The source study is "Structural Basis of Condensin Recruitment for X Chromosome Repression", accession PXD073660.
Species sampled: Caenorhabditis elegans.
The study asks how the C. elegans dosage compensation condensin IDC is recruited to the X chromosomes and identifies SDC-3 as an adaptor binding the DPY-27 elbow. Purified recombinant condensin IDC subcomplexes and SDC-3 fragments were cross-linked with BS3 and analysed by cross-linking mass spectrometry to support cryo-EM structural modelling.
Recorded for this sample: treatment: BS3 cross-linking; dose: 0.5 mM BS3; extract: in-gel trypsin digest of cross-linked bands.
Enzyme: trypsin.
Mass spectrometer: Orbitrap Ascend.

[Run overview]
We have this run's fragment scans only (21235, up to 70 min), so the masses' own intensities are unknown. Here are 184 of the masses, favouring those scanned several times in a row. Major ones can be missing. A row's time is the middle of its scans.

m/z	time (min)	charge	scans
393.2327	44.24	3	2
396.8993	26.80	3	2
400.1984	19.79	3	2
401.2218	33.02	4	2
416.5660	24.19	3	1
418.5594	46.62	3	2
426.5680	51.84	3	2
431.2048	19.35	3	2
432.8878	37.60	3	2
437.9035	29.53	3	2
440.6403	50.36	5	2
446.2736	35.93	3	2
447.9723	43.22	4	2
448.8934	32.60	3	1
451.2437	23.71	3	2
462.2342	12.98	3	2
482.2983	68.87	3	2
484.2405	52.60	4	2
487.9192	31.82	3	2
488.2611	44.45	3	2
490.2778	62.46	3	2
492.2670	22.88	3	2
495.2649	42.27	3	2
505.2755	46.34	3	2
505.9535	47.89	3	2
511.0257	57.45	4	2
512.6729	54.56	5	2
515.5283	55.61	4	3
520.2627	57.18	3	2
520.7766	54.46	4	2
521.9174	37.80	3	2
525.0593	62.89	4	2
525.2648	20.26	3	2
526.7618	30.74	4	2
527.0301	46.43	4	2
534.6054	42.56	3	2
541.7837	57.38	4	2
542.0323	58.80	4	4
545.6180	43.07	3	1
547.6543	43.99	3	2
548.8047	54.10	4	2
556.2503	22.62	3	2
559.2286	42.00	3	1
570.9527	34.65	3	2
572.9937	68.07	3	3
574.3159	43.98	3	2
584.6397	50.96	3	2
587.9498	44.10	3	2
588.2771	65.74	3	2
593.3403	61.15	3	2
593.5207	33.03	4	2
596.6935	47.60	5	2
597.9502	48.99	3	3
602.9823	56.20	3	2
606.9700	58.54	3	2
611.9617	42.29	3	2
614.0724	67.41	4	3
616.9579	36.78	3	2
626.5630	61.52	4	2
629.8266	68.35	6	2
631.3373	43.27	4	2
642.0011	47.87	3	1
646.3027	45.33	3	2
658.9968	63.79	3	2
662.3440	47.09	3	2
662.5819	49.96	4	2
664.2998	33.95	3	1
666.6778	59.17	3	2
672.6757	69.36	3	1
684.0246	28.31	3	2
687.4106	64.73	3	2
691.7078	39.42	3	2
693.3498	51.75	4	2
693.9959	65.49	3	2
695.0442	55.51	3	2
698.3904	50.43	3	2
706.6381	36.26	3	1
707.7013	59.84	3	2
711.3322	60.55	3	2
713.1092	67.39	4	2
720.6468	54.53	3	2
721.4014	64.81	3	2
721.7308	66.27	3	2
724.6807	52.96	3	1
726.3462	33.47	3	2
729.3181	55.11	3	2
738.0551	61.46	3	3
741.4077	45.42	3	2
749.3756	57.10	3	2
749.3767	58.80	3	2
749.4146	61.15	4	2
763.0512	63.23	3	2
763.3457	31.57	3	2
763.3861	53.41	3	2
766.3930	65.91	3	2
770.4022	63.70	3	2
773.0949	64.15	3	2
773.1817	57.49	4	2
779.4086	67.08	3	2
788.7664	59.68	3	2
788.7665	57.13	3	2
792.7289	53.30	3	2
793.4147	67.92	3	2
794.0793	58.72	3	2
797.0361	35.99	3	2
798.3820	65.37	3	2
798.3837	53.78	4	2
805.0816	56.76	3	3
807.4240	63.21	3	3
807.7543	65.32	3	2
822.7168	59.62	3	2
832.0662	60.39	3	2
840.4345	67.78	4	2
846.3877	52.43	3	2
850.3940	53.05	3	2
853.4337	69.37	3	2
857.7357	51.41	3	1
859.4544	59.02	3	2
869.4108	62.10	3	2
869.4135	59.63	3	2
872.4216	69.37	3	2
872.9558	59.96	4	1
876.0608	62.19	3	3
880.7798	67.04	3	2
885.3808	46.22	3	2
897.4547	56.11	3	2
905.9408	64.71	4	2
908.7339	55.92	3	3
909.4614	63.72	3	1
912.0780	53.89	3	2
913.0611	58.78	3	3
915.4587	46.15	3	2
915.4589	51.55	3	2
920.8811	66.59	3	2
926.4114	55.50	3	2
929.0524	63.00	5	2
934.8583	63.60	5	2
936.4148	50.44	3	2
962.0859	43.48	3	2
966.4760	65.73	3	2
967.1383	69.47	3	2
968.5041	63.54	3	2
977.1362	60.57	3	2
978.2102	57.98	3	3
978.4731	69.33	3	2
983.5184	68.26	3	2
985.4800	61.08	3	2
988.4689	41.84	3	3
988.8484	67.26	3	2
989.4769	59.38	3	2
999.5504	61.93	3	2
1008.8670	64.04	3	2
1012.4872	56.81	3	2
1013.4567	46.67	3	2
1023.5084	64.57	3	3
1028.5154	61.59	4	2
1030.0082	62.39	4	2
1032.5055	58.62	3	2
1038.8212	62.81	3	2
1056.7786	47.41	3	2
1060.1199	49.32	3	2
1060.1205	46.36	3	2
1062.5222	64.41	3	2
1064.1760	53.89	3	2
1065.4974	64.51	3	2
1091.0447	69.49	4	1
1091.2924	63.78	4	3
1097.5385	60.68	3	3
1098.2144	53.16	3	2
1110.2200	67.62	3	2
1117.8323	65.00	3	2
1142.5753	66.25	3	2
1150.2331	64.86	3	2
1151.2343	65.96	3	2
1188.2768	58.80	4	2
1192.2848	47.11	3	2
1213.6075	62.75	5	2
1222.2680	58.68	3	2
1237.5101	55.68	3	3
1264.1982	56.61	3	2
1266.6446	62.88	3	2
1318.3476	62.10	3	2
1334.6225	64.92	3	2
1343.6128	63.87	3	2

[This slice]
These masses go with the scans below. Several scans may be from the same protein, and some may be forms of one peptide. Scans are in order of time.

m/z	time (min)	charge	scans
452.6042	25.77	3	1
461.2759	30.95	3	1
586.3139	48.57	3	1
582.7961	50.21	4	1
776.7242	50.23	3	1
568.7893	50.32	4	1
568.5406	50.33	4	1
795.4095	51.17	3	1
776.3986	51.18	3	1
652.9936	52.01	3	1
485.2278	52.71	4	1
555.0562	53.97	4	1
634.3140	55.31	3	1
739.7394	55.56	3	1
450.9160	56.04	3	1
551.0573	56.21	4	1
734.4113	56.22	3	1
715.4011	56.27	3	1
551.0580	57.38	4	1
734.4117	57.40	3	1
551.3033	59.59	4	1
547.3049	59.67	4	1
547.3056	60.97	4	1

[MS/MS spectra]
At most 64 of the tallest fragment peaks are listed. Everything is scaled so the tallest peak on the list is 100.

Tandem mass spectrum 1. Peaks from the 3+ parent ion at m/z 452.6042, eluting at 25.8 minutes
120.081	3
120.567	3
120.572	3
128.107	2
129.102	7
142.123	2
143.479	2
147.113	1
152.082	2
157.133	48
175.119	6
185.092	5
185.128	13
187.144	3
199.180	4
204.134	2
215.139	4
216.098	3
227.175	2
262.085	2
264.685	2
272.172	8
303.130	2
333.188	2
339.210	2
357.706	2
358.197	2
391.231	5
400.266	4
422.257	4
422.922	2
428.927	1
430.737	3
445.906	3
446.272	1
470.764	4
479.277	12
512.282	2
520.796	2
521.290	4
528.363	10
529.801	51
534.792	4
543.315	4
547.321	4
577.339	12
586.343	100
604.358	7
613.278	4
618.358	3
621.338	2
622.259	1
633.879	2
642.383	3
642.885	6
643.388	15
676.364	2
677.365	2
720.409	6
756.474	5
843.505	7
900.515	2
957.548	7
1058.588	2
Identified fragments:
mz,ion
175.119,y1 +R
272.172,y2 +P
400.266,y3 +K
528.363,y4 +K
264.685,y4++
643.388,y5 +D
756.474,y6 +L
843.505,y7 +S
422.257,y7++
957.548,y8 +N
479.277,y8++
1058.588,y9 +T
529.801,y9++
586.343,y10++ +L
391.231,y10+++
642.885,y11++ +L
428.927,y11+++
185.128,b2 +AL
470.764,y8-NH3++
520.796,y9-H2O++
521.290,y9-NH3++
577.339,y10-H2O++
633.879,y11-H2O++
157.133,a2
187.144,internal LT-CO
199.180,internal LL-CO
215.139,internal LT
216.098,internal TN
227.175,internal LL
303.130,internal TNS
Candidates: {"ALLTNSLDKKPR": "very strong"}
Protein: Condensin complex subunit dpy-26 (dpy-26, G5EGE9)

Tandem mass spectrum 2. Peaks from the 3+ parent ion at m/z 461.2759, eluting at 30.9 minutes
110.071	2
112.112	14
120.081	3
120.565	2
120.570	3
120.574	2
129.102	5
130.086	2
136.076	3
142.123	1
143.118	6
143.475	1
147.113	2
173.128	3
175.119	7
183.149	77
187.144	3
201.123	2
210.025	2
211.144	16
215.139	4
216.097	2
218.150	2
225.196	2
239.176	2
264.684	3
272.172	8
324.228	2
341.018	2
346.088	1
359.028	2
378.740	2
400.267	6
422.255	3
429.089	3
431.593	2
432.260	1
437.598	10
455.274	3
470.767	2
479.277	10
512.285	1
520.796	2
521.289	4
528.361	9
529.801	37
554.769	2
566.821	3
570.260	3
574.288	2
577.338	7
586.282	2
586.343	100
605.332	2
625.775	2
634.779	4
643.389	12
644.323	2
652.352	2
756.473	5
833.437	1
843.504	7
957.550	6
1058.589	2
Against scan 1, this peptide measures about 26.02 Da heavier. Shared peaks include that scan's y6, y7, y7++, y8, y8++, y9, y9++ and y10++. Moved by the same mass: that scan's b2 to 211.144.
Identified fragments:
mz,ion
175.119,y1 +R
272.172,y2 +P
400.267,y3 +K
528.361,y4 +K
264.684,y4++
643.389,y5 +D
756.473,y6 +L
378.740,y6++
843.504,y7 +S
422.255,y7++
957.550,y8 +N
479.277,y8++
1058.589,y9 +T
529.801,y9++
586.343,y10++ +L
211.144,b2 +(+26)-AL
324.228,b3 +L
470.767,y8-NH3++
520.796,y9-H2O++
521.289,y9-NH3++
577.338,y10-H2O++
183.149,a2
455.274,p-H2O+++
173.128,internal SL-CO
187.144,internal LT-CO
201.123,internal SL
215.139,internal LT
216.097,internal TN
Candidates: {"(+26)-ALLTNSLDKKPR": "moderate"}
Protein: Condensin complex subunit dpy-26 (dpy-26, G5EGE9), if the peptide is right

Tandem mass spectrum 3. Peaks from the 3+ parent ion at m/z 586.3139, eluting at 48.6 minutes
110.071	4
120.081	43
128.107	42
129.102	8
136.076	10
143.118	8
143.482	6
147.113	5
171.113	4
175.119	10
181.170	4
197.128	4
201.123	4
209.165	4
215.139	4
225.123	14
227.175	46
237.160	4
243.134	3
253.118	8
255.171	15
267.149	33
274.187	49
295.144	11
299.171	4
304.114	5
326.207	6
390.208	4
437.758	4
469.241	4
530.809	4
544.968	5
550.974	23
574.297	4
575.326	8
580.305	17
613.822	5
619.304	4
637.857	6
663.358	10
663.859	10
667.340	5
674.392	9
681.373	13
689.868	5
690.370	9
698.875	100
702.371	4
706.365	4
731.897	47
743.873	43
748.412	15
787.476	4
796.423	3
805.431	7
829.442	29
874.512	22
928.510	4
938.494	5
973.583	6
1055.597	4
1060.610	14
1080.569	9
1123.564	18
Identified fragments:
mz,ion
175.119,y1 +R
390.208,y3 +NT
575.326,y4 +K(cam)
674.392,y5 +V
787.476,y6 +L
874.512,y7 +S
437.758,y7++
973.583,y8 +V
1060.610,y9 +S
530.809,y9++
637.857,y11++ +DV
681.373,y12++ +S
731.897,y13++ +T
805.431,y14++ +F
295.144,b2 +FF
796.423,y14-H2O++
267.149,a2
580.305,p-H2O+++
304.114,internal TSD
120.081,imm(F)
Candidates: {"FFTSDVSVSLVK(cam)NTR": "strong"}
Protein: Condensin complex subunit dpy-26 (dpy-26, G5EGE9)

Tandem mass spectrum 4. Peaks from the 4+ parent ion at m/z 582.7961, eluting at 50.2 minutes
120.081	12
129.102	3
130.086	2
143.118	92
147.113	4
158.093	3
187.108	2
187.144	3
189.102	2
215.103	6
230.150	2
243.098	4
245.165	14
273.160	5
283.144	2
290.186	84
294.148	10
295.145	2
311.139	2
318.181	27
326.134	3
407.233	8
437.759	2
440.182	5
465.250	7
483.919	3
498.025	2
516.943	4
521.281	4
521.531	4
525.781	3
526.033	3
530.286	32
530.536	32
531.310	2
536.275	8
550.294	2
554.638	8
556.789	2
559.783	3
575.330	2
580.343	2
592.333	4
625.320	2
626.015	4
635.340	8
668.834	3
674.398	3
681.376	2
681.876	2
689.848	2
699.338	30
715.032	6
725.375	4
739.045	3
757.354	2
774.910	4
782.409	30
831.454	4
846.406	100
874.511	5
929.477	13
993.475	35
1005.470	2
Identified fragments:
mz,ion
575.330,y4
674.398,y5 +V
874.511,y7 +SL
437.759,y7++
580.343,y10++ +VSV
681.376,y12++ +SD
715.032,y18+++
158.093,a2
120.081,imm(F)
681.876,y12++ iso1
Candidates: {"NADDRFFTSDVSVSLVK(cam)NTR": "weak"}
Protein: Condensin complex subunit dpy-26 (dpy-26, G5EGE9), if the peptide is right

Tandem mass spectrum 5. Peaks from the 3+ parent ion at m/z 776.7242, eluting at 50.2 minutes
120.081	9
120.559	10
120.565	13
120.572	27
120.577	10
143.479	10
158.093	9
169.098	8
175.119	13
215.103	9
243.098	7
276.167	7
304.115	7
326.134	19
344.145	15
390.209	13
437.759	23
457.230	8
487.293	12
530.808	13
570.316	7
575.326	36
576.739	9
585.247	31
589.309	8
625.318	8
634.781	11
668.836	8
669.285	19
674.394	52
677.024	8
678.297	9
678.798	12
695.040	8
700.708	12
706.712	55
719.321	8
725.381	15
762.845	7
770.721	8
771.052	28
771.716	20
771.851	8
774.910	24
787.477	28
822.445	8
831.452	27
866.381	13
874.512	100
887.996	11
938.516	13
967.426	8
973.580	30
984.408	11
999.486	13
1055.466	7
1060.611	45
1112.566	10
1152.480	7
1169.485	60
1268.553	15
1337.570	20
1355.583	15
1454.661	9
Relative to scan 3, the neutral mass is about 571.23 Da heavier. The peaks in common include that scan's y4, y5, y6, y7, y7++, y8, y9 and y9++. Shifted by that mass: scan 3's b2 to 866.381 (b7 here).
Identified fragments:
mz,ion
175.119,y1 +R
276.167,y2 +T
390.209,y3 +N
575.326,y4 +K(cam)
674.394,y5 +V
787.477,y6 +L
874.512,y7 +S
437.759,y7++
973.580,y8 +V
487.293,y8++
1060.611,y9 +S
530.808,y9++
866.381,b7
967.426,b8 +T
1169.485,b10 +SD
585.247,b10++
1268.553,b11 +V
634.781,b11++
1355.583,b12 +S
678.297,b12++
1454.661,b13 +V
576.739,b10-NH3++
1337.570,b12-H2O
158.093,a2
770.721,p-H2O+++
771.052,p-NH3+++
215.103,internal DV
304.115,internal TSD
120.081,imm(F)
678.798,b12++ iso1
Candidates: {"NADDRFFTSDVSVSLVK(cam)NTR": "strong"}
Protein: Condensin complex subunit dpy-26 (dpy-26, G5EGE9)

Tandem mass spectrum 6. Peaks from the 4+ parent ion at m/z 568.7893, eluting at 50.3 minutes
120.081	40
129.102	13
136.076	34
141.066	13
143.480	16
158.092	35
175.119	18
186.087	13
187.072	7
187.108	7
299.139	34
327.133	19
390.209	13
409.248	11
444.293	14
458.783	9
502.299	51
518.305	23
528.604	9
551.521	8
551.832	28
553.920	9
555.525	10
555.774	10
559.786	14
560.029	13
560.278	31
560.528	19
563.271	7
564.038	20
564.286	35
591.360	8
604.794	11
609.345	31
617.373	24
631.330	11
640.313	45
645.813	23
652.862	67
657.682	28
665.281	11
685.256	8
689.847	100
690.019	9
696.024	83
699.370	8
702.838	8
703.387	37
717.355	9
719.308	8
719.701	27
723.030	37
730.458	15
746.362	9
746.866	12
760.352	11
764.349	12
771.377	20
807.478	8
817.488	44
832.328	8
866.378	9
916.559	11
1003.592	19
Identified fragments:
mz,ion
175.119,y1 +R
390.209,y3 +NT
518.305,y4 +K
617.373,y5 +V
730.458,y6 +L
817.488,y7 +S
409.248,y7++
916.559,y8 +V
458.783,y8++
1003.592,y9 +S
502.299,y9++
551.832,y10++ +V
609.345,y11++ +D
652.862,y12++ +S
703.387,y13++ +T
657.682,y17+++
696.024,y18+++ +D
719.701,y19+++ +A
186.087,b2 +NA
719.308,b6
866.378,b7 +F
158.092,a2
564.038,p-H2O++++
564.286,p-NH3++++
187.072,internal AD
187.108,internal VS
120.081,imm(F)
Candidates: {"NADDRFFTSDVSVSLVKNTR with an M+1 precursor": "very strong"}
Protein: Condensin complex subunit dpy-26 (dpy-26, G5EGE9)

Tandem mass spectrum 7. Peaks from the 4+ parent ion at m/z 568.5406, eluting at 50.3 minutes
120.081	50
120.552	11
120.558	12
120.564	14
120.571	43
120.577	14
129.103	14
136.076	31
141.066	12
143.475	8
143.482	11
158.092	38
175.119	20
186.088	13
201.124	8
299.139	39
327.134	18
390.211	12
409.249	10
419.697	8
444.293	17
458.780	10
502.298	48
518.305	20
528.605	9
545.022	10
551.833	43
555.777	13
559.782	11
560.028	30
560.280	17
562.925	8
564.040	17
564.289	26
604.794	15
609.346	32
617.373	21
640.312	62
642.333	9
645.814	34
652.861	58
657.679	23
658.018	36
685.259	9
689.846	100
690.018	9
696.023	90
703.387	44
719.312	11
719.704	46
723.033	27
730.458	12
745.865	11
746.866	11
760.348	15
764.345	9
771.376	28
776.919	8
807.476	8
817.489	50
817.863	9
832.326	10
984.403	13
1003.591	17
Against scan 5, the neutral mass is about 57.02 Da lighter. Shared peaks include that scan's y1 and y3. Shifted by that mass, divided by the ion's charge: that scan's y4 to 518.305, y5 to 617.373, y6 to 730.458, y7 to 817.489, y7++ to 409.249.
Identified fragments:
mz,ion
175.119,y1 +R
390.211,y3 +NT
518.305,y4 +K
617.373,y5 +V
730.458,y6 +L
817.489,y7 +S
409.249,y7++
458.780,y8++ +V
1003.591,y9 +S
502.298,y9++
551.833,y10++ +V
609.346,y11++ +D
652.861,y12++ +S
703.387,y13++ +T
776.919,y14++ +F
657.679,y17+++ +DRF
696.023,y18+++ +D
719.704,y19+++ +A
186.088,b2 +NA
719.312,b6
158.092,a2
564.040,p-H2O++++
564.289,p-NH3++++
201.124,internal SL
120.081,imm(F)
658.018,y17+++ iso1
Candidates: {"NADDRFFTSDVSVSLVKNTR": "very strong"}
Protein: Condensin complex subunit dpy-26 (dpy-26, G5EGE9)

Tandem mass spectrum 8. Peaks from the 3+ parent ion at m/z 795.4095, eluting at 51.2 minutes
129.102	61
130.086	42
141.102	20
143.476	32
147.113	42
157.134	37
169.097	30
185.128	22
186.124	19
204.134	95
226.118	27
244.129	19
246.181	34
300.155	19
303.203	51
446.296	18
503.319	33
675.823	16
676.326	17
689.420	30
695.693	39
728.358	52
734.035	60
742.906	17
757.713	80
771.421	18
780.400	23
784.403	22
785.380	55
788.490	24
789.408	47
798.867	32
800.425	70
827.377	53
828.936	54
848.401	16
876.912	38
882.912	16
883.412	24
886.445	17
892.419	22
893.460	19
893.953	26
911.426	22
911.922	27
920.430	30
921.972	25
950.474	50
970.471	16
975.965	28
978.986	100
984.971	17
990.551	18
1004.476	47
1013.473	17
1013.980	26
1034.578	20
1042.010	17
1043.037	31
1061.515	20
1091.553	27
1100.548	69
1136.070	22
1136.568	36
Identified fragments:
mz,ion
147.113,y1 +K
246.181,y2 +V
446.296,y4 +SL
1034.578,y10
742.906,y13++ +RFF
828.936,y14++ +D(cam)
886.445,y15++ +D
921.972,y16++ +A
978.986,y17++ +N
1043.037,y18++ +K
695.693,y18+++
1100.548,y19++ +D
734.035,y19+++
1136.070,y20++ +A
757.713,y20+++
185.128,b2 +IA
300.155,b3 +D
728.358,b7
675.823,b11++
827.377,b14++ +TSD
876.912,b15++ +V
920.430,b16++ +S
1013.473,b18++ +VS
129.102,y1-H2O
130.086,y1-NH3
970.471,y17-NH3++
1091.553,y19-H2O++
911.426,b16-H2O++
911.922,b16-NH3++
1004.476,b18-H2O++
1061.515,b19-NH3++
157.134,a2
789.408,p-H2O+++
244.129,internal DK
676.326,b11++ iso1
1013.980,b18++ iso1
1136.568,y20++ iso1
Candidates: {"IADKNADD(cam)RFFTSDVSVSLVK": "very weak", "IADKNAD(cam)DRFFTSDVSVSLVK": "very weak", "IADK(cam)NADDRFFTSDVSVSLVK": "very weak"}
Protein: Condensin complex subunit dpy-26 (dpy-26, G5EGE9), if the peptide is right

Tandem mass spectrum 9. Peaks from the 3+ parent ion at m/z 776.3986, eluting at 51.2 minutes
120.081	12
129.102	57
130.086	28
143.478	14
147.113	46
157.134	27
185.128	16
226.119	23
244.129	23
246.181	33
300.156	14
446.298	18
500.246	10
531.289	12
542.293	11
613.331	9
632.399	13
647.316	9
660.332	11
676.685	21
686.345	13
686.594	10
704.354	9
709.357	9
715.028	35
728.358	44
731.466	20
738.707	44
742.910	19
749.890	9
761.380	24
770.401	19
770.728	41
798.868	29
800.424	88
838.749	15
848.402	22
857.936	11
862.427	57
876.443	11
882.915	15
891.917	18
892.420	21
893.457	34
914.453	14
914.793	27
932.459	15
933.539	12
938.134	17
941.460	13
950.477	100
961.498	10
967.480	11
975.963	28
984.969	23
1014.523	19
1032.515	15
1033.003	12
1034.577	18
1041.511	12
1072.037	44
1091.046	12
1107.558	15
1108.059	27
Identified fragments:
mz,ion
147.113,y1 +K
246.181,y2 +V
446.298,y4 +SL
632.399,y6 +SV
731.466,y7 +V
1034.577,y10 +TSD
742.910,y13++ +RFF
800.424,y14++ +D
857.936,y15++ +D
893.457,y16++ +A
950.477,y17++ +N
1014.523,y18++ +K
676.685,y18+++
1072.037,y19++ +D
715.028,y19+++
1107.558,y20++ +A
738.707,y20+++
185.128,b2 +IA
300.156,b3 +D
542.293,b5 +KN
613.331,b6 +A
728.358,b7 +D
500.246,b9++ +DR
647.316,b11++ +FF
798.868,b14++ +TSD
848.402,b15++ +V
891.917,b16++ +S
941.460,b17++ +V
984.969,b18++ +S
1041.511,b19++ +L
1091.046,b20++ +V
129.102,y1-H2O
130.086,y1-NH3
882.915,b16-H2O++
975.963,b18-H2O++
1032.515,b19-H2O++
1033.003,b19-NH3++
157.134,a2
770.401,p-H2O+++
770.728,p-NH3+++
244.129,internal DK
120.081,imm(F)
892.420,b16++ iso1
1108.059,y20++ iso1
Candidates: {"IADKNADDRFFTSDVSVSLVK": "very strong"}
Protein: Condensin complex subunit dpy-26 (dpy-26, G5EGE9)

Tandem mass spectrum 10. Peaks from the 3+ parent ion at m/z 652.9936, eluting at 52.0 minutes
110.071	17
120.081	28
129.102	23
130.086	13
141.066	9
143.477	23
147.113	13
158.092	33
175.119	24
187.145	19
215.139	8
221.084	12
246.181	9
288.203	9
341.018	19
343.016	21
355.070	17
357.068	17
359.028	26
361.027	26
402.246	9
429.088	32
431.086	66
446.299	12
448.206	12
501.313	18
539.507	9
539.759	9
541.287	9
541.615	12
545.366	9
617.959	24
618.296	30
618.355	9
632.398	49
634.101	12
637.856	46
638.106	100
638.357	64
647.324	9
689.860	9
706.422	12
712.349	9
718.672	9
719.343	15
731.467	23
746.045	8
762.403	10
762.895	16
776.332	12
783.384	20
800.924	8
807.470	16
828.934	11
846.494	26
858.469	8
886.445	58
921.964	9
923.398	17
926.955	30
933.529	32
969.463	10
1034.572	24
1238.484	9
Compared with scan 9, this peptide measures about 370.21 Da lighter. Recurring here: that scan's y1, y2, y4, y6, y7 and y10.
Identified fragments:
mz,ion
147.113,y1 +K
246.181,y2 +V
446.299,y4 +SL
545.366,y5 +V
632.398,y6 +S
731.467,y7 +V
846.494,y8 +D
933.529,y9 +S
1034.572,y10 +T
828.934,y14++
886.445,y15++ +D
921.964,y16++ +A
776.332,b6
923.398,b7 +F
129.102,y1-H2O
130.086,y1-NH3
215.139,y4-NH3++
158.092,a2
647.324,p-NH3+++
120.081,imm(F)
Candidates: {"NADD(cam)RFFTSDVSVSLVK": "moderate"}
Protein: Condensin complex subunit dpy-26 (dpy-26, G5EGE9), if the peptide is right

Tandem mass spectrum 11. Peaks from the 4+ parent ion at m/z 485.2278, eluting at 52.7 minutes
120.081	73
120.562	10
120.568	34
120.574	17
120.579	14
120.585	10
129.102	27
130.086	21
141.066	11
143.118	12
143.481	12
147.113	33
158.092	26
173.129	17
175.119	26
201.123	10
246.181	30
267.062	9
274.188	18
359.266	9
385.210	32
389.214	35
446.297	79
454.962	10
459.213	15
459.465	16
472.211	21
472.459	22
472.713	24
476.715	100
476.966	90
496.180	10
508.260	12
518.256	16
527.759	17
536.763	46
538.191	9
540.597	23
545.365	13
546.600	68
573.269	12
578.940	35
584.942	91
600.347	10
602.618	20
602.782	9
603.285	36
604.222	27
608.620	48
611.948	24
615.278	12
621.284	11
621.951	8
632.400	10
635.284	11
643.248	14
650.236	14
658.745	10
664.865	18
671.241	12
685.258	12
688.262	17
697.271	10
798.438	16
Compared with scan 7, this peptide measures about 333.25 Da lighter. Moved by the same mass, divided by the ion's charge: that scan's y13++ to 536.763 (y10++ here), y17+++ to 546.600 (y14+++ here), y18+++ to 584.942 (y15+++ here), y19+++ to 608.620 (y16+++ here).
Identified fragments:
mz,ion
147.113,y1 +K
246.181,y2 +V
359.266,y3 +L
446.297,y4 +S
545.365,y5 +V
632.400,y6 +S
536.763,y10++
508.260,y13+++ +RFF
546.600,y14+++ +D
584.942,y15+++ +D
608.620,y16+++ +A
604.222,b10++
697.271,b12++ +VS
129.102,y1-H2O
130.086,y1-NH3
527.759,y10-H2O++
688.262,b12-H2O++
158.092,a2
173.129,internal SL-CO
201.123,internal SL
120.081,imm(F)
Candidates: {"NADDRFFTSDVSVSLVK with a calcium ion in place of two protons (+37.947 Da); the site is not settled": "strong"}
Protein: Condensin complex subunit dpy-26 (dpy-26, G5EGE9)

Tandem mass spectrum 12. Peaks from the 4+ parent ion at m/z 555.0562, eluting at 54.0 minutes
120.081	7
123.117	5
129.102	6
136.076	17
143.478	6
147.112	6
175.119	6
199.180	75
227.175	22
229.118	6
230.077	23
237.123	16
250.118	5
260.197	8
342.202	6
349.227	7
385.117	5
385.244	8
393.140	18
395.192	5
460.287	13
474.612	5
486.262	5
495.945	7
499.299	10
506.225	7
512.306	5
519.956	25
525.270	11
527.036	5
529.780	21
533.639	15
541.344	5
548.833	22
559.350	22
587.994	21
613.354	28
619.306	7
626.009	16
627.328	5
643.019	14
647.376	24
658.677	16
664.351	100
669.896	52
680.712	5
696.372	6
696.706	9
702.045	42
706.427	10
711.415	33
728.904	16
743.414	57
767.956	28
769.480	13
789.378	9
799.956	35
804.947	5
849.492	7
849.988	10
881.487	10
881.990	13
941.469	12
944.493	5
Identified fragments:
mz,ion
175.119,y1 +R
541.344,y5
349.227,y6++ +R
499.299,y8++ +K(cam)D
548.833,y9++ +V
613.354,y10++ +E
669.896,y11++ +L
743.414,y12++ +M(ox)
495.945,y12+++
799.956,y13++ +L
533.639,y13+++
881.487,y14++ +Y
587.994,y14+++
626.009,y15+++ +N
664.351,y16+++ +D
702.045,y17+++ +L
227.175,b2 +IL
342.202,b3 +D
619.306,b5 +NY
711.415,y12-CH4SO++
767.956,y13-CH4SO++
849.492,y14-CH4SO++
199.180,a2
229.118,internal LD
230.077,internal DN
393.140,internal DNY
506.225,internal LDNY
136.076,imm(Y)
849.988,y14-CH4SO++ iso1
881.990,y14++ iso1
Candidates: {"ILDNYLM(ox)LEVK(cam)DRPVIGR": "weak", "ILDNYLM(ox)LEVKD(cam)RPVIGR": "very weak"}
Protein: Condensin complex subunit dpy-26 (dpy-26, G5EGE9), if the peptide is right

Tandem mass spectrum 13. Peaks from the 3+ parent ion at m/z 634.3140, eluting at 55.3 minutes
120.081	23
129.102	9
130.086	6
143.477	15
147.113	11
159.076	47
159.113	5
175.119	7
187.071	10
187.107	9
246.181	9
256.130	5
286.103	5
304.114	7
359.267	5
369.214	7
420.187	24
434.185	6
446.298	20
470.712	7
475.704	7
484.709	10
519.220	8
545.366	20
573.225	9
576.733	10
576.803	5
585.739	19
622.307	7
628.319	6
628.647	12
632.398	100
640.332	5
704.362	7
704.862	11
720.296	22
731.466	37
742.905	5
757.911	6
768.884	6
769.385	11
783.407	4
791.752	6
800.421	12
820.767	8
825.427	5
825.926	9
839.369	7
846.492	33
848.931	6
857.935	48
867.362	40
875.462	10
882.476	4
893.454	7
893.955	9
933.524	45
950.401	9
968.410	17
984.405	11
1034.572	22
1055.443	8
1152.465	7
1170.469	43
Against scan 11, this peptide measures about 36.96 Da lighter. Recurring here: scan 11's y1, y2, y3, y4, y5 and y6. Moved by the same mass, divided by the ion's charge: scan 11's b10++ to 585.739.
Identified fragments:
mz,ion
147.113,y1 +K
246.181,y2 +V
359.267,y3 +L
446.298,y4 +S
545.366,y5 +V
632.398,y6 +S
731.466,y7 +V
846.492,y8 +D
933.524,y9 +S
1034.572,y10 +T
742.905,y13++ +RFF
800.421,y14++ +D
857.935,y15++ +D
893.454,y16++ +A
187.071,b2 +N(deam)A
573.225,b5 +DDR
720.296,b6 +F
867.362,b7 +F
434.185,b7++
968.410,b8 +T
484.709,b8++
1055.443,b9 +S
1170.469,b10 +D
585.739,b10++
129.102,y1-H2O
130.086,y1-NH3
848.931,y15-H2O++
950.401,b8-H2O
475.704,b8-H2O++
519.220,b9-H2O++
1152.465,b10-H2O
576.733,b10-H2O++
159.076,a2
839.369,a7
159.113,internal VS-CO
187.107,internal VS
286.103,internal TSD-H2O
304.114,internal TSD
120.081,imm(F)
893.955,y16++ iso1
Candidates: {"N(deam)ADDRFFTSDVSVSLVK": "very strong"}
Protein: Condensin complex subunit dpy-26 (dpy-26, G5EGE9)

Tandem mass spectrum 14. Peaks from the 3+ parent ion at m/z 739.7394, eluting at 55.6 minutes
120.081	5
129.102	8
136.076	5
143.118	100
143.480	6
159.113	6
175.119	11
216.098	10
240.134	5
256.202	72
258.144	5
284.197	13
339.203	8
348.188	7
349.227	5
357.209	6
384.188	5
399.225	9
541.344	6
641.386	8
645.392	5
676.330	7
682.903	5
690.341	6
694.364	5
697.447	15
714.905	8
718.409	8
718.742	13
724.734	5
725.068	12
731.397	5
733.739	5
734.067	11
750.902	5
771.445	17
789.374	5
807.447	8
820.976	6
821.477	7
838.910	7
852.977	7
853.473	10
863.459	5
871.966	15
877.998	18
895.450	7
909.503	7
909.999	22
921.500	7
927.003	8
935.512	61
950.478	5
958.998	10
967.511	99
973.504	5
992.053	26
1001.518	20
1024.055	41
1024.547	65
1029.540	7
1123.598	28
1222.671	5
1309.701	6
Identified fragments:
mz,ion
175.119,y1 +R
541.344,y5
697.447,y6 +R
349.227,y6++
641.386,y11++
714.905,y12++ +M(ox)
771.445,y13++ +L
852.977,y14++ +Y
909.999,y15++ +N
967.511,y16++ +D
1024.055,y17++ +L
284.197,b2 +(cam)-IL
399.225,b3 +D
676.330,b5 +NY
682.903,y12-CH4SO++
820.976,y14-CH4SO++
877.998,y15-CH4SO++
935.512,y16-CH4SO++
958.998,y16-NH3++
992.053,y17-CH4SO++
694.364,b11-H2O++
143.118,a1
256.202,a2
718.409,p-CH4SO+++
733.739,p-H2O+++
734.067,p-NH3+++
136.076,imm(Y)
718.742,p-CH4SO+++ iso1
821.477,y14-CH4SO++ iso1
853.473,y14++ iso1
Candidates: {"(cam)-ILDNYLM(ox)LEVKDRPVIGR": "moderate"}
Protein: Condensin complex subunit dpy-26 (dpy-26, G5EGE9), if the peptide is right

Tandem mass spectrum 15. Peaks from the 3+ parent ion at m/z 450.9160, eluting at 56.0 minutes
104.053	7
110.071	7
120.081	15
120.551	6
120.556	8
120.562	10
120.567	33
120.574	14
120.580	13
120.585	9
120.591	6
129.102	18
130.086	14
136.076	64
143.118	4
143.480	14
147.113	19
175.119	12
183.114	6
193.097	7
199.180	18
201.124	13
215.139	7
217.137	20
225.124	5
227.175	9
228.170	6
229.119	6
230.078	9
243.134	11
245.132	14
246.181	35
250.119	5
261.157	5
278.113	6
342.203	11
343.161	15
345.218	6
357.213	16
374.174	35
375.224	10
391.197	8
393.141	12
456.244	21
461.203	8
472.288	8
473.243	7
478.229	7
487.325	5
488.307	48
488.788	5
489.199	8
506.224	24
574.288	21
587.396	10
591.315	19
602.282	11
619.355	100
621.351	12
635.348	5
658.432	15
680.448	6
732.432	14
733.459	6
Identified fragments:
mz,ion
147.113,y1 +K
246.181,y2 +V
375.224,y3 +E
488.307,y4 +L
732.432,y6 +LM
227.175,b2 +IL
342.203,b3 +D
456.244,b4 +N
129.102,y1-H2O
130.086,y1-NH3
228.170,y2-H2O
357.213,y3-H2O
602.282,b5-NH3
199.180,a2
201.124,internal LD-CO
215.139,internal LE-CO
217.137,internal LM-CO
225.124,internal LE-H2O
229.119,internal LD
230.078,internal DN
243.134,internal LE
245.132,internal LM
250.119,internal NY-CO
278.113,internal NY
343.161,internal LDN
374.174,internal MLE
391.197,internal NYL
393.141,internal DNY
473.243,internal MLEV
506.224,internal LDNY
104.053,imm(M)
136.076,imm(Y)
Candidates: {"ILDNYLMLEVK": "very strong"}
Protein: Condensin complex subunit dpy-26 (dpy-26, G5EGE9)

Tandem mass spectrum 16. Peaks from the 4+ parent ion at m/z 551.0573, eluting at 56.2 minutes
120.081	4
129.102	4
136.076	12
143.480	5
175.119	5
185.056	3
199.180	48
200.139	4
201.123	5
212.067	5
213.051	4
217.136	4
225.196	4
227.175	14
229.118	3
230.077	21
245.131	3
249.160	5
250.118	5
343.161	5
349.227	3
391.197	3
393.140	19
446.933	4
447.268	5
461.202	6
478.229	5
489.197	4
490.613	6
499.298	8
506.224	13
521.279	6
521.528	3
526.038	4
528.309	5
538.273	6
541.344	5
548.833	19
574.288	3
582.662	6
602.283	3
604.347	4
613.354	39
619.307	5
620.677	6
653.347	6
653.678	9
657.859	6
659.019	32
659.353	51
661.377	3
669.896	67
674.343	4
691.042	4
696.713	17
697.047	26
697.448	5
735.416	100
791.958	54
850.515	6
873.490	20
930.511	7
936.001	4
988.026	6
Identified fragments:
mz,ion
175.119,y1 +R
541.344,y5
697.448,y6 +R
349.227,y6++
499.298,y8++ +K(cam)D
548.833,y9++ +V
613.354,y10++ +E
669.896,y11++ +L
446.933,y11+++
735.416,y12++ +M
490.613,y12+++
791.958,y13++ +L
528.309,y13+++
873.490,y14++ +Y
582.662,y14+++
930.511,y15++ +N
620.677,y15+++
988.026,y16++ +D
659.019,y16+++
696.713,y17+++ +L
227.175,b2 +IL
619.307,b5 +DNY
604.347,y10-H2O++
661.377,y11-NH3++
602.283,b5-NH3
199.180,a2
201.123,internal LD-CO
217.136,internal LM-CO
229.118,internal LD
230.077,internal DN
245.131,internal LM
343.161,internal LDN
391.197,internal NYL
393.140,internal DNY
506.224,internal LDNY
521.279,internal YLML
136.076,imm(Y)
447.268,y11+++ iso1
659.353,y16+++ iso1
697.047,y17+++ iso1
Candidates: {"ILDNYLMLEVK(cam)DRPVIGR": "weak", "ILDNYLMLEVKD(cam)RPVIGR": "very weak"}
Protein: Condensin complex subunit dpy-26 (dpy-26, G5EGE9), if the peptide is right

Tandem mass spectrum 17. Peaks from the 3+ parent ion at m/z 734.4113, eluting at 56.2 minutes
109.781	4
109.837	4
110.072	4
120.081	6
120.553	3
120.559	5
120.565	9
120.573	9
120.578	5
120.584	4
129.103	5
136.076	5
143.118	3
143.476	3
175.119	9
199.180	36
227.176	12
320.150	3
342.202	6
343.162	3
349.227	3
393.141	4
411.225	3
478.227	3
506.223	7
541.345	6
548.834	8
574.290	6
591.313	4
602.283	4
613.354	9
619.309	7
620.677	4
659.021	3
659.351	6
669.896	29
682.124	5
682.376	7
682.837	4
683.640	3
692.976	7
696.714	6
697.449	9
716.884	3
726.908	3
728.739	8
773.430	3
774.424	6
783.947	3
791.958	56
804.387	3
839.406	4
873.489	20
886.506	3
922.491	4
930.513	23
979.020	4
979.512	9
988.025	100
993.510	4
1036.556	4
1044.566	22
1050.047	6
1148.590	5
Identified fragments:
mz,ion
175.119,y1 +R
541.345,y5
697.449,y6 +R
349.227,y6++
548.834,y9++ +VK(cam)D
613.354,y10++ +E
669.896,y11++ +L
791.958,y13++ +LM
873.489,y14++ +Y
930.513,y15++ +N
620.677,y15+++
988.025,y16++ +D
659.021,y16+++
1044.566,y17++ +L
696.714,y17+++
227.176,b2 +IL
342.202,b3 +D
619.309,b5 +NY
726.908,y12-NH3++
979.020,y16-H2O++
979.512,y16-NH3++
602.283,b5-NH3
199.180,a2
591.313,a5
728.739,p-NH3+++
343.162,internal LDN
393.141,internal DNY
506.223,internal LDNY
136.076,imm(Y)
659.351,y16+++ iso1
Candidates: {"ILDNYLMLEVK(cam)DRPVIGR": "weak", "ILDNYLMLEVKD(cam)RPVIGR": "very weak"}
Protein: Condensin complex subunit dpy-26 (dpy-26, G5EGE9), if the peptide is right

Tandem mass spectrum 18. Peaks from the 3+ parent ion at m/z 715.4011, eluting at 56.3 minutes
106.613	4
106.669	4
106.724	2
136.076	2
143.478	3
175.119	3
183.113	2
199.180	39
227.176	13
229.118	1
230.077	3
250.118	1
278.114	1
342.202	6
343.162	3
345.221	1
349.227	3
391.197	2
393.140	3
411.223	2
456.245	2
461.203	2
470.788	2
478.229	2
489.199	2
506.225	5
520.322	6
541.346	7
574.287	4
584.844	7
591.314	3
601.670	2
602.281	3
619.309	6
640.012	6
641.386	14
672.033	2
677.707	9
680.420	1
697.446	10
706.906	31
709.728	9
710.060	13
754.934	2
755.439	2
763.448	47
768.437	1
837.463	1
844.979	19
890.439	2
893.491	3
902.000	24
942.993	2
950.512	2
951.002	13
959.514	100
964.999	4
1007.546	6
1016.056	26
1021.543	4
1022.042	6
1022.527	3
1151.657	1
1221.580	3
Compared with scan 15, the neutral mass is about 793.46 Da heavier. Recurring here: scan 15's b2, b3 and b4.
Identified fragments:
mz,ion
175.119,y1 +R
345.221,y3 +IG
541.346,y5 +PV
697.446,y6 +R
349.227,y6++
470.788,y8++ +KD
520.322,y9++ +V
584.844,y10++ +E
641.386,y11++ +L
706.906,y12++ +M
763.448,y13++ +L
844.979,y14++ +Y
902.000,y15++ +N
601.670,y15+++
959.514,y16++ +D
640.012,y16+++
1016.056,y17++ +L
677.707,y17+++
227.176,b2 +IL
342.202,b3 +D
456.245,b4 +N
619.309,b5 +Y
680.420,y6-NH3
1151.657,y10-NH3
754.934,y13-NH3++
893.491,y15-NH3++
950.512,y16-H2O++
951.002,y16-NH3++
1007.546,y17-NH3++
602.281,b5-NH3
199.180,a2
591.314,a5
709.728,p-NH3+++
229.118,internal LD
230.077,internal DN
250.118,internal NY-CO
278.114,internal NY
343.162,internal LDN
391.197,internal NYL
393.140,internal DNY
506.225,internal LDNY
136.076,imm(Y)
710.060,p-NH3+++ iso1
755.439,y13-NH3++ iso1
Candidates: {"ILDNYLMLEVKDRPVIGR": "very strong"}
Protein: Condensin complex subunit dpy-26 (dpy-26, G5EGE9)

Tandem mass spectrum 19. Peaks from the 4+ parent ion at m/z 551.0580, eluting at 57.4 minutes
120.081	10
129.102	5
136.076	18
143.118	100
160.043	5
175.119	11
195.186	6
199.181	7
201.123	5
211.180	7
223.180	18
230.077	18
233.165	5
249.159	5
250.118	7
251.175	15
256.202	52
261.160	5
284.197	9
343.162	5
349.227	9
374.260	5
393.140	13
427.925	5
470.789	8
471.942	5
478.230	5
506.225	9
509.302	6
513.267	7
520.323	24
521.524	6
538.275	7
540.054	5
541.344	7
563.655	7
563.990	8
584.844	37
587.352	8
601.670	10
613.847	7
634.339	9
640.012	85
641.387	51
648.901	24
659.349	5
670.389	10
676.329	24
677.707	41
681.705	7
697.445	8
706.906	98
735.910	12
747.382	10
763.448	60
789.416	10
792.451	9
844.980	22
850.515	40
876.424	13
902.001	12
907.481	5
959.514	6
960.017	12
Identified fragments:
mz,ion
175.119,y1 +R
541.344,y5
697.445,y6 +R
349.227,y6++
470.789,y8++ +KD
520.323,y9++ +V
584.844,y10++ +E
641.387,y11++ +L
427.925,y11+++
706.906,y12++ +M
763.448,y13++ +L
509.302,y13+++
844.980,y14++ +Y
563.655,y14+++
902.001,y15++ +N
601.670,y15+++
959.514,y16++ +D
640.012,y16+++
677.707,y17+++ +L
284.197,b2 +(cam)-IL
513.267,b4 +DN
676.329,b5 +Y
789.416,b6 +L
143.118,a1
256.202,a2
230.077,internal DN
343.162,internal LDN
393.140,internal DNY
506.225,internal LDNY
136.076,imm(Y)
563.990,y14+++ iso1
960.017,y16++ iso1
Candidates: {"(cam)-ILDNYLMLEVKDRPVIGR": "weak"}
Protein: Condensin complex subunit dpy-26 (dpy-26, G5EGE9), if the peptide is right

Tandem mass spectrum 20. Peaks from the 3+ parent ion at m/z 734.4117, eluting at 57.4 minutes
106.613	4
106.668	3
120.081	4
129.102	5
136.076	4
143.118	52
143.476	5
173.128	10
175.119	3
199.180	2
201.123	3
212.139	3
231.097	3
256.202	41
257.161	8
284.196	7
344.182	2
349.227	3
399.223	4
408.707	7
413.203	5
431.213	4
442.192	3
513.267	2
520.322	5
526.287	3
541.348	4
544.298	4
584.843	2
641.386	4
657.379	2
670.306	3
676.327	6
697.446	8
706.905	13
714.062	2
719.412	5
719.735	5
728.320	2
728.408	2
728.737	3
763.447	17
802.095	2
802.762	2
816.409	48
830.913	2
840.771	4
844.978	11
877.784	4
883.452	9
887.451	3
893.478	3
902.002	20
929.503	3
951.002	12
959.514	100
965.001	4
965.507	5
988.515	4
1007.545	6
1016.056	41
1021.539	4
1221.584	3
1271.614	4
Compared with scan 18, this peptide measures about 57.03 Da heavier. Shared peaks include that scan's y10++, y11++, y12++, y13++, y14++, y15++, y16++ and y17++. Shifted by that mass: that scan's b3 to 399.223, b4 to 513.267, b5 to 676.327.
Identified fragments:
mz,ion
175.119,y1 +R
541.348,y5
697.446,y6 +R
349.227,y6++
520.322,y9++ +VKD
584.843,y10++ +E
641.386,y11++ +L
706.905,y12++ +M
763.447,y13++ +L
844.978,y14++ +Y
902.002,y15++ +N
959.514,y16++ +D
1016.056,y17++ +L
284.196,b2 +(cam)-IL
399.223,b3 +D
513.267,b4 +N
676.327,b5 +Y
951.002,y16-NH3++
1007.545,y17-NH3++
143.118,a1
256.202,a2
728.408,p-H2O+++
728.737,p-NH3+++
136.076,imm(Y)
Candidates: {"(cam)-ILDNYLMLEVKDRPVIGR": "strong"}
Protein: Condensin complex subunit dpy-26 (dpy-26, G5EGE9)

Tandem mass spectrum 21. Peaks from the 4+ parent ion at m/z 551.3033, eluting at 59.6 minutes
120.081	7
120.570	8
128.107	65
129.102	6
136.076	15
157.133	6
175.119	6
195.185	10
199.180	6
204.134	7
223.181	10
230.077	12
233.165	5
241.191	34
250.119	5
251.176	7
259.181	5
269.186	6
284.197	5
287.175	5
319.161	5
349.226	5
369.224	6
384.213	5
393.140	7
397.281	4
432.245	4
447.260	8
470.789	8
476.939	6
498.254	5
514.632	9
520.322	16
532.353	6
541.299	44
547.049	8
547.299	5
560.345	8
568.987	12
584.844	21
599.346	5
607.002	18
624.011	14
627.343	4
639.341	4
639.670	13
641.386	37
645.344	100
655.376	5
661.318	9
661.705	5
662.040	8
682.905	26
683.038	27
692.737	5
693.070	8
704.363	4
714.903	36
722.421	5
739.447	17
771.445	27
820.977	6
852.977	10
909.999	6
Against scan 20, this peptide measures about 0.97 Da heavier. Recurring here: scan 20's y1, y6++, y9++, y10++ and y11++.
Identified fragments:
mz,ion
175.119,y1 +R
349.226,y6++
470.789,y8++ +KD
520.322,y9++ +V
584.844,y10++ +E
641.386,y11++ +L
714.903,y12++ +M(ox)
476.939,y12+++
771.445,y13++ +L
514.632,y13+++
852.977,y14++ +Y
568.987,y14+++
909.999,y15++ +N
607.002,y15+++
645.344,y16+++ +D
683.038,y17+++ +L
269.186,b2 +(ac)-IL
384.213,b3 +D
498.254,b4 +N
661.318,b5 +Y
682.905,y12-CH4SO++
739.447,y13-CH4SO++
820.977,y14-CH4SO++
251.176,b2-H2O
128.107,a1
241.191,a2
547.049,p-NH3++++
230.077,internal DN
393.140,internal DNY
136.076,imm(Y)
547.299,p-NH3++++ iso1
Candidates: {"(ac)-ILDNYLM(ox)LEVKDRPVIGR": "moderate"}
Protein: Condensin complex subunit dpy-26 (dpy-26, G5EGE9), if the peptide is right

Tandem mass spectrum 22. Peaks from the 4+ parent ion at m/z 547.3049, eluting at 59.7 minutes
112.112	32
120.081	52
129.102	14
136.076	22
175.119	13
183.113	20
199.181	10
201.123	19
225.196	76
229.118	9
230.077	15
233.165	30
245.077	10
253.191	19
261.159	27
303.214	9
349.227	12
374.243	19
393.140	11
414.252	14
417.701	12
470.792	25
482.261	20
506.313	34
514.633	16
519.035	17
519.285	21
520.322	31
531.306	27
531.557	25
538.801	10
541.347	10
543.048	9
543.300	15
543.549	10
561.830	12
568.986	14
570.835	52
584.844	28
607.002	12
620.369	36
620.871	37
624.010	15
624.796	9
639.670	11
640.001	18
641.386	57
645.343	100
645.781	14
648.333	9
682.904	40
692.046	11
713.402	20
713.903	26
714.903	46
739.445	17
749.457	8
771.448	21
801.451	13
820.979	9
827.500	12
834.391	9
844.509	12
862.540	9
Relative to scan 20, the neutral mass is about 15.02 Da lighter. The peaks in common include scan 20's y1, y5, y6++, y9++, y10++ and y11++.
Identified fragments:
mz,ion
175.119,y1 +R
541.347,y5
349.227,y6++ +R
470.792,y8++ +KD
520.322,y9++ +V
584.844,y10++ +E
641.386,y11++ +L
714.903,y12++ +M(ox)
771.448,y13++ +L
514.633,y13+++
568.986,y14+++ +Y
607.002,y15+++ +N
645.343,y16+++ +D
253.191,b2 +(+26)-IL
482.261,b4 +DN
682.904,y12-CH4SO++
739.445,y13-CH4SO++
112.112,a1
225.196,a2
531.306,p-CH4SO++++
543.048,p-NH3++++
201.123,internal LD-CO
229.118,internal LD
230.077,internal DN
393.140,internal DNY
136.076,imm(Y)
531.557,p-CH4SO++++ iso1
543.300,p-NH3++++ iso1
543.549,p-NH3++++ iso2
Candidates: {"(+26)-ILDNYLM(ox)LEVKDRPVIGR": "moderate"}
Protein: Condensin complex subunit dpy-26 (dpy-26, G5EGE9), if the peptide is right

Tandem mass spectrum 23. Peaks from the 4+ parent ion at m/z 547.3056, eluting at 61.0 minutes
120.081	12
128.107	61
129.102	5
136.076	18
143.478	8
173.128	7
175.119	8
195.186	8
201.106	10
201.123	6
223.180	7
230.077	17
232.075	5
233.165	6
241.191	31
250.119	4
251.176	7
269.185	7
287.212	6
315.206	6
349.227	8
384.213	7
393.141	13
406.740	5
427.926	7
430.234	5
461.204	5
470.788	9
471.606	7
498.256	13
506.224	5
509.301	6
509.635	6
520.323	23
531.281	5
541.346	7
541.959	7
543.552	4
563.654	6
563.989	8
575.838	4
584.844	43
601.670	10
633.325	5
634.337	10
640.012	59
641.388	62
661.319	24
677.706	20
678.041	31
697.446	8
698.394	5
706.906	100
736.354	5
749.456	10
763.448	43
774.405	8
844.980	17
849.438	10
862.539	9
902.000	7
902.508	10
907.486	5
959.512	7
Relative to scan 20, the neutral mass is about 15.02 Da lighter. The peaks in common include scan 20's y9++, y10++, y11++, y12++, y13++, y14++, y15++ and y16++. Shifted by that mass: that scan's b3 to 384.213, b4 to 498.256, b5 to 661.319.
Identified fragments:
mz,ion
175.119,y1 +R
541.346,y5
697.446,y6 +R
349.227,y6++
406.740,y7++ +D
470.788,y8++ +K
520.323,y9++ +V
584.844,y10++ +E
641.388,y11++ +L
427.926,y11+++
706.906,y12++ +M
471.606,y12+++
763.448,y13++ +L
509.301,y13+++
844.980,y14++ +Y
563.654,y14+++
902.000,y15++ +N
601.670,y15+++
959.512,y16++ +D
640.012,y16+++
677.706,y17+++ +L
269.185,b2 +(ac)-IL
384.213,b3 +D
498.256,b4 +N
661.319,b5 +Y
774.405,b6 +L
575.838,y10-H2O++
698.394,y12-NH3++
251.176,b2-H2O
128.107,a1
241.191,a2
633.325,a5
230.077,internal DN
393.141,internal DNY
506.224,internal LDNY
136.076,imm(Y)
509.635,y13+++ iso1
563.989,y14+++ iso1
678.041,y17+++ iso1
902.508,y15++ iso1
Candidates: {"(ac)-ILDNYLMLEVKDRPVIGR": "moderate"}
Protein: Condensin complex subunit dpy-26 (dpy-26, G5EGE9), if the peptide is right

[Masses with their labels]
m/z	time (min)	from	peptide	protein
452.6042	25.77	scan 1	ALLTNSLDKKPR	dpy-26
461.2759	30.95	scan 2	(+26)-ALLTNSLDKKPR (uncertain)	dpy-26, if the peptide is right
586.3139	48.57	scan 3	FFTSDVSVSLVK(cam)NTR	dpy-26
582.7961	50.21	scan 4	NADDRFFTSDVSVSLVK(cam)NTR (only a guess)	dpy-26, if the peptide is right
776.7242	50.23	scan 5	NADDRFFTSDVSVSLVK(cam)NTR	dpy-26
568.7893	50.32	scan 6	NADDRFFTSDVSVSLVKNTR with an M+1 precursor	dpy-26
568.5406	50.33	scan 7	NADDRFFTSDVSVSLVKNTR	dpy-26
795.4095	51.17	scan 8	IADKNADD(cam)RFFTSDVSVSLVK (only a guess)	dpy-26, if the peptide is right
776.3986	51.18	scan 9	IADKNADDRFFTSDVSVSLVK	dpy-26
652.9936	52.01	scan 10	NADD(cam)RFFTSDVSVSLVK (uncertain)	dpy-26, if the peptide is right
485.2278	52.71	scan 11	NADDRFFTSDVSVSLVK plus a calcium ion in place of two protons (+37.947 Da), site not determined	dpy-26
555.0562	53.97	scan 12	ILDNYLM(ox)LEVK(cam)DRPVIGR (uncertain)	dpy-26, if the peptide is right
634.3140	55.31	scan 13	N(deam)ADDRFFTSDVSVSLVK	dpy-26
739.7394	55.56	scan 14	(cam)-ILDNYLM(ox)LEVKDRPVIGR (uncertain)	dpy-26, if the peptide is right
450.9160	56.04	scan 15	ILDNYLMLEVK	dpy-26
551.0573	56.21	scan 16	ILDNYLMLEVK(cam)DRPVIGR (uncertain)	dpy-26, if the peptide is right
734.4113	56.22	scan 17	ILDNYLMLEVK(cam)DRPVIGR (uncertain)	dpy-26, if the peptide is right
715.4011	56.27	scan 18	ILDNYLMLEVKDRPVIGR	dpy-26
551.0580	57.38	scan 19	(cam)-ILDNYLMLEVKDRPVIGR (only a guess)	dpy-26, if the peptide is right
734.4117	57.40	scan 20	(cam)-ILDNYLMLEVKDRPVIGR	dpy-26
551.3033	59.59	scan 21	(ac)-ILDNYLM(ox)LEVKDRPVIGR (uncertain)	dpy-26, if the peptide is right
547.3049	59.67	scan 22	(+26)-ILDNYLM(ox)LEVKDRPVIGR (uncertain)	dpy-26, if the peptide is right
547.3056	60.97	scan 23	(ac)-ILDNYLMLEVKDRPVIGR (uncertain)	dpy-26, if the peptide is right

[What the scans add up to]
- Scans 1, 3, 5, 6, 7, 9, 11, 13, 15, 18 and 20: 7 peptides of Condensin complex subunit dpy-26 (dpy-26, G5EGE9). These scans cover residues 305-358 of its 1263 residues. Scans 2, 4, 8, 10, 12, 14, 16, 17, 19, 21, 22 and 23 may belong here too.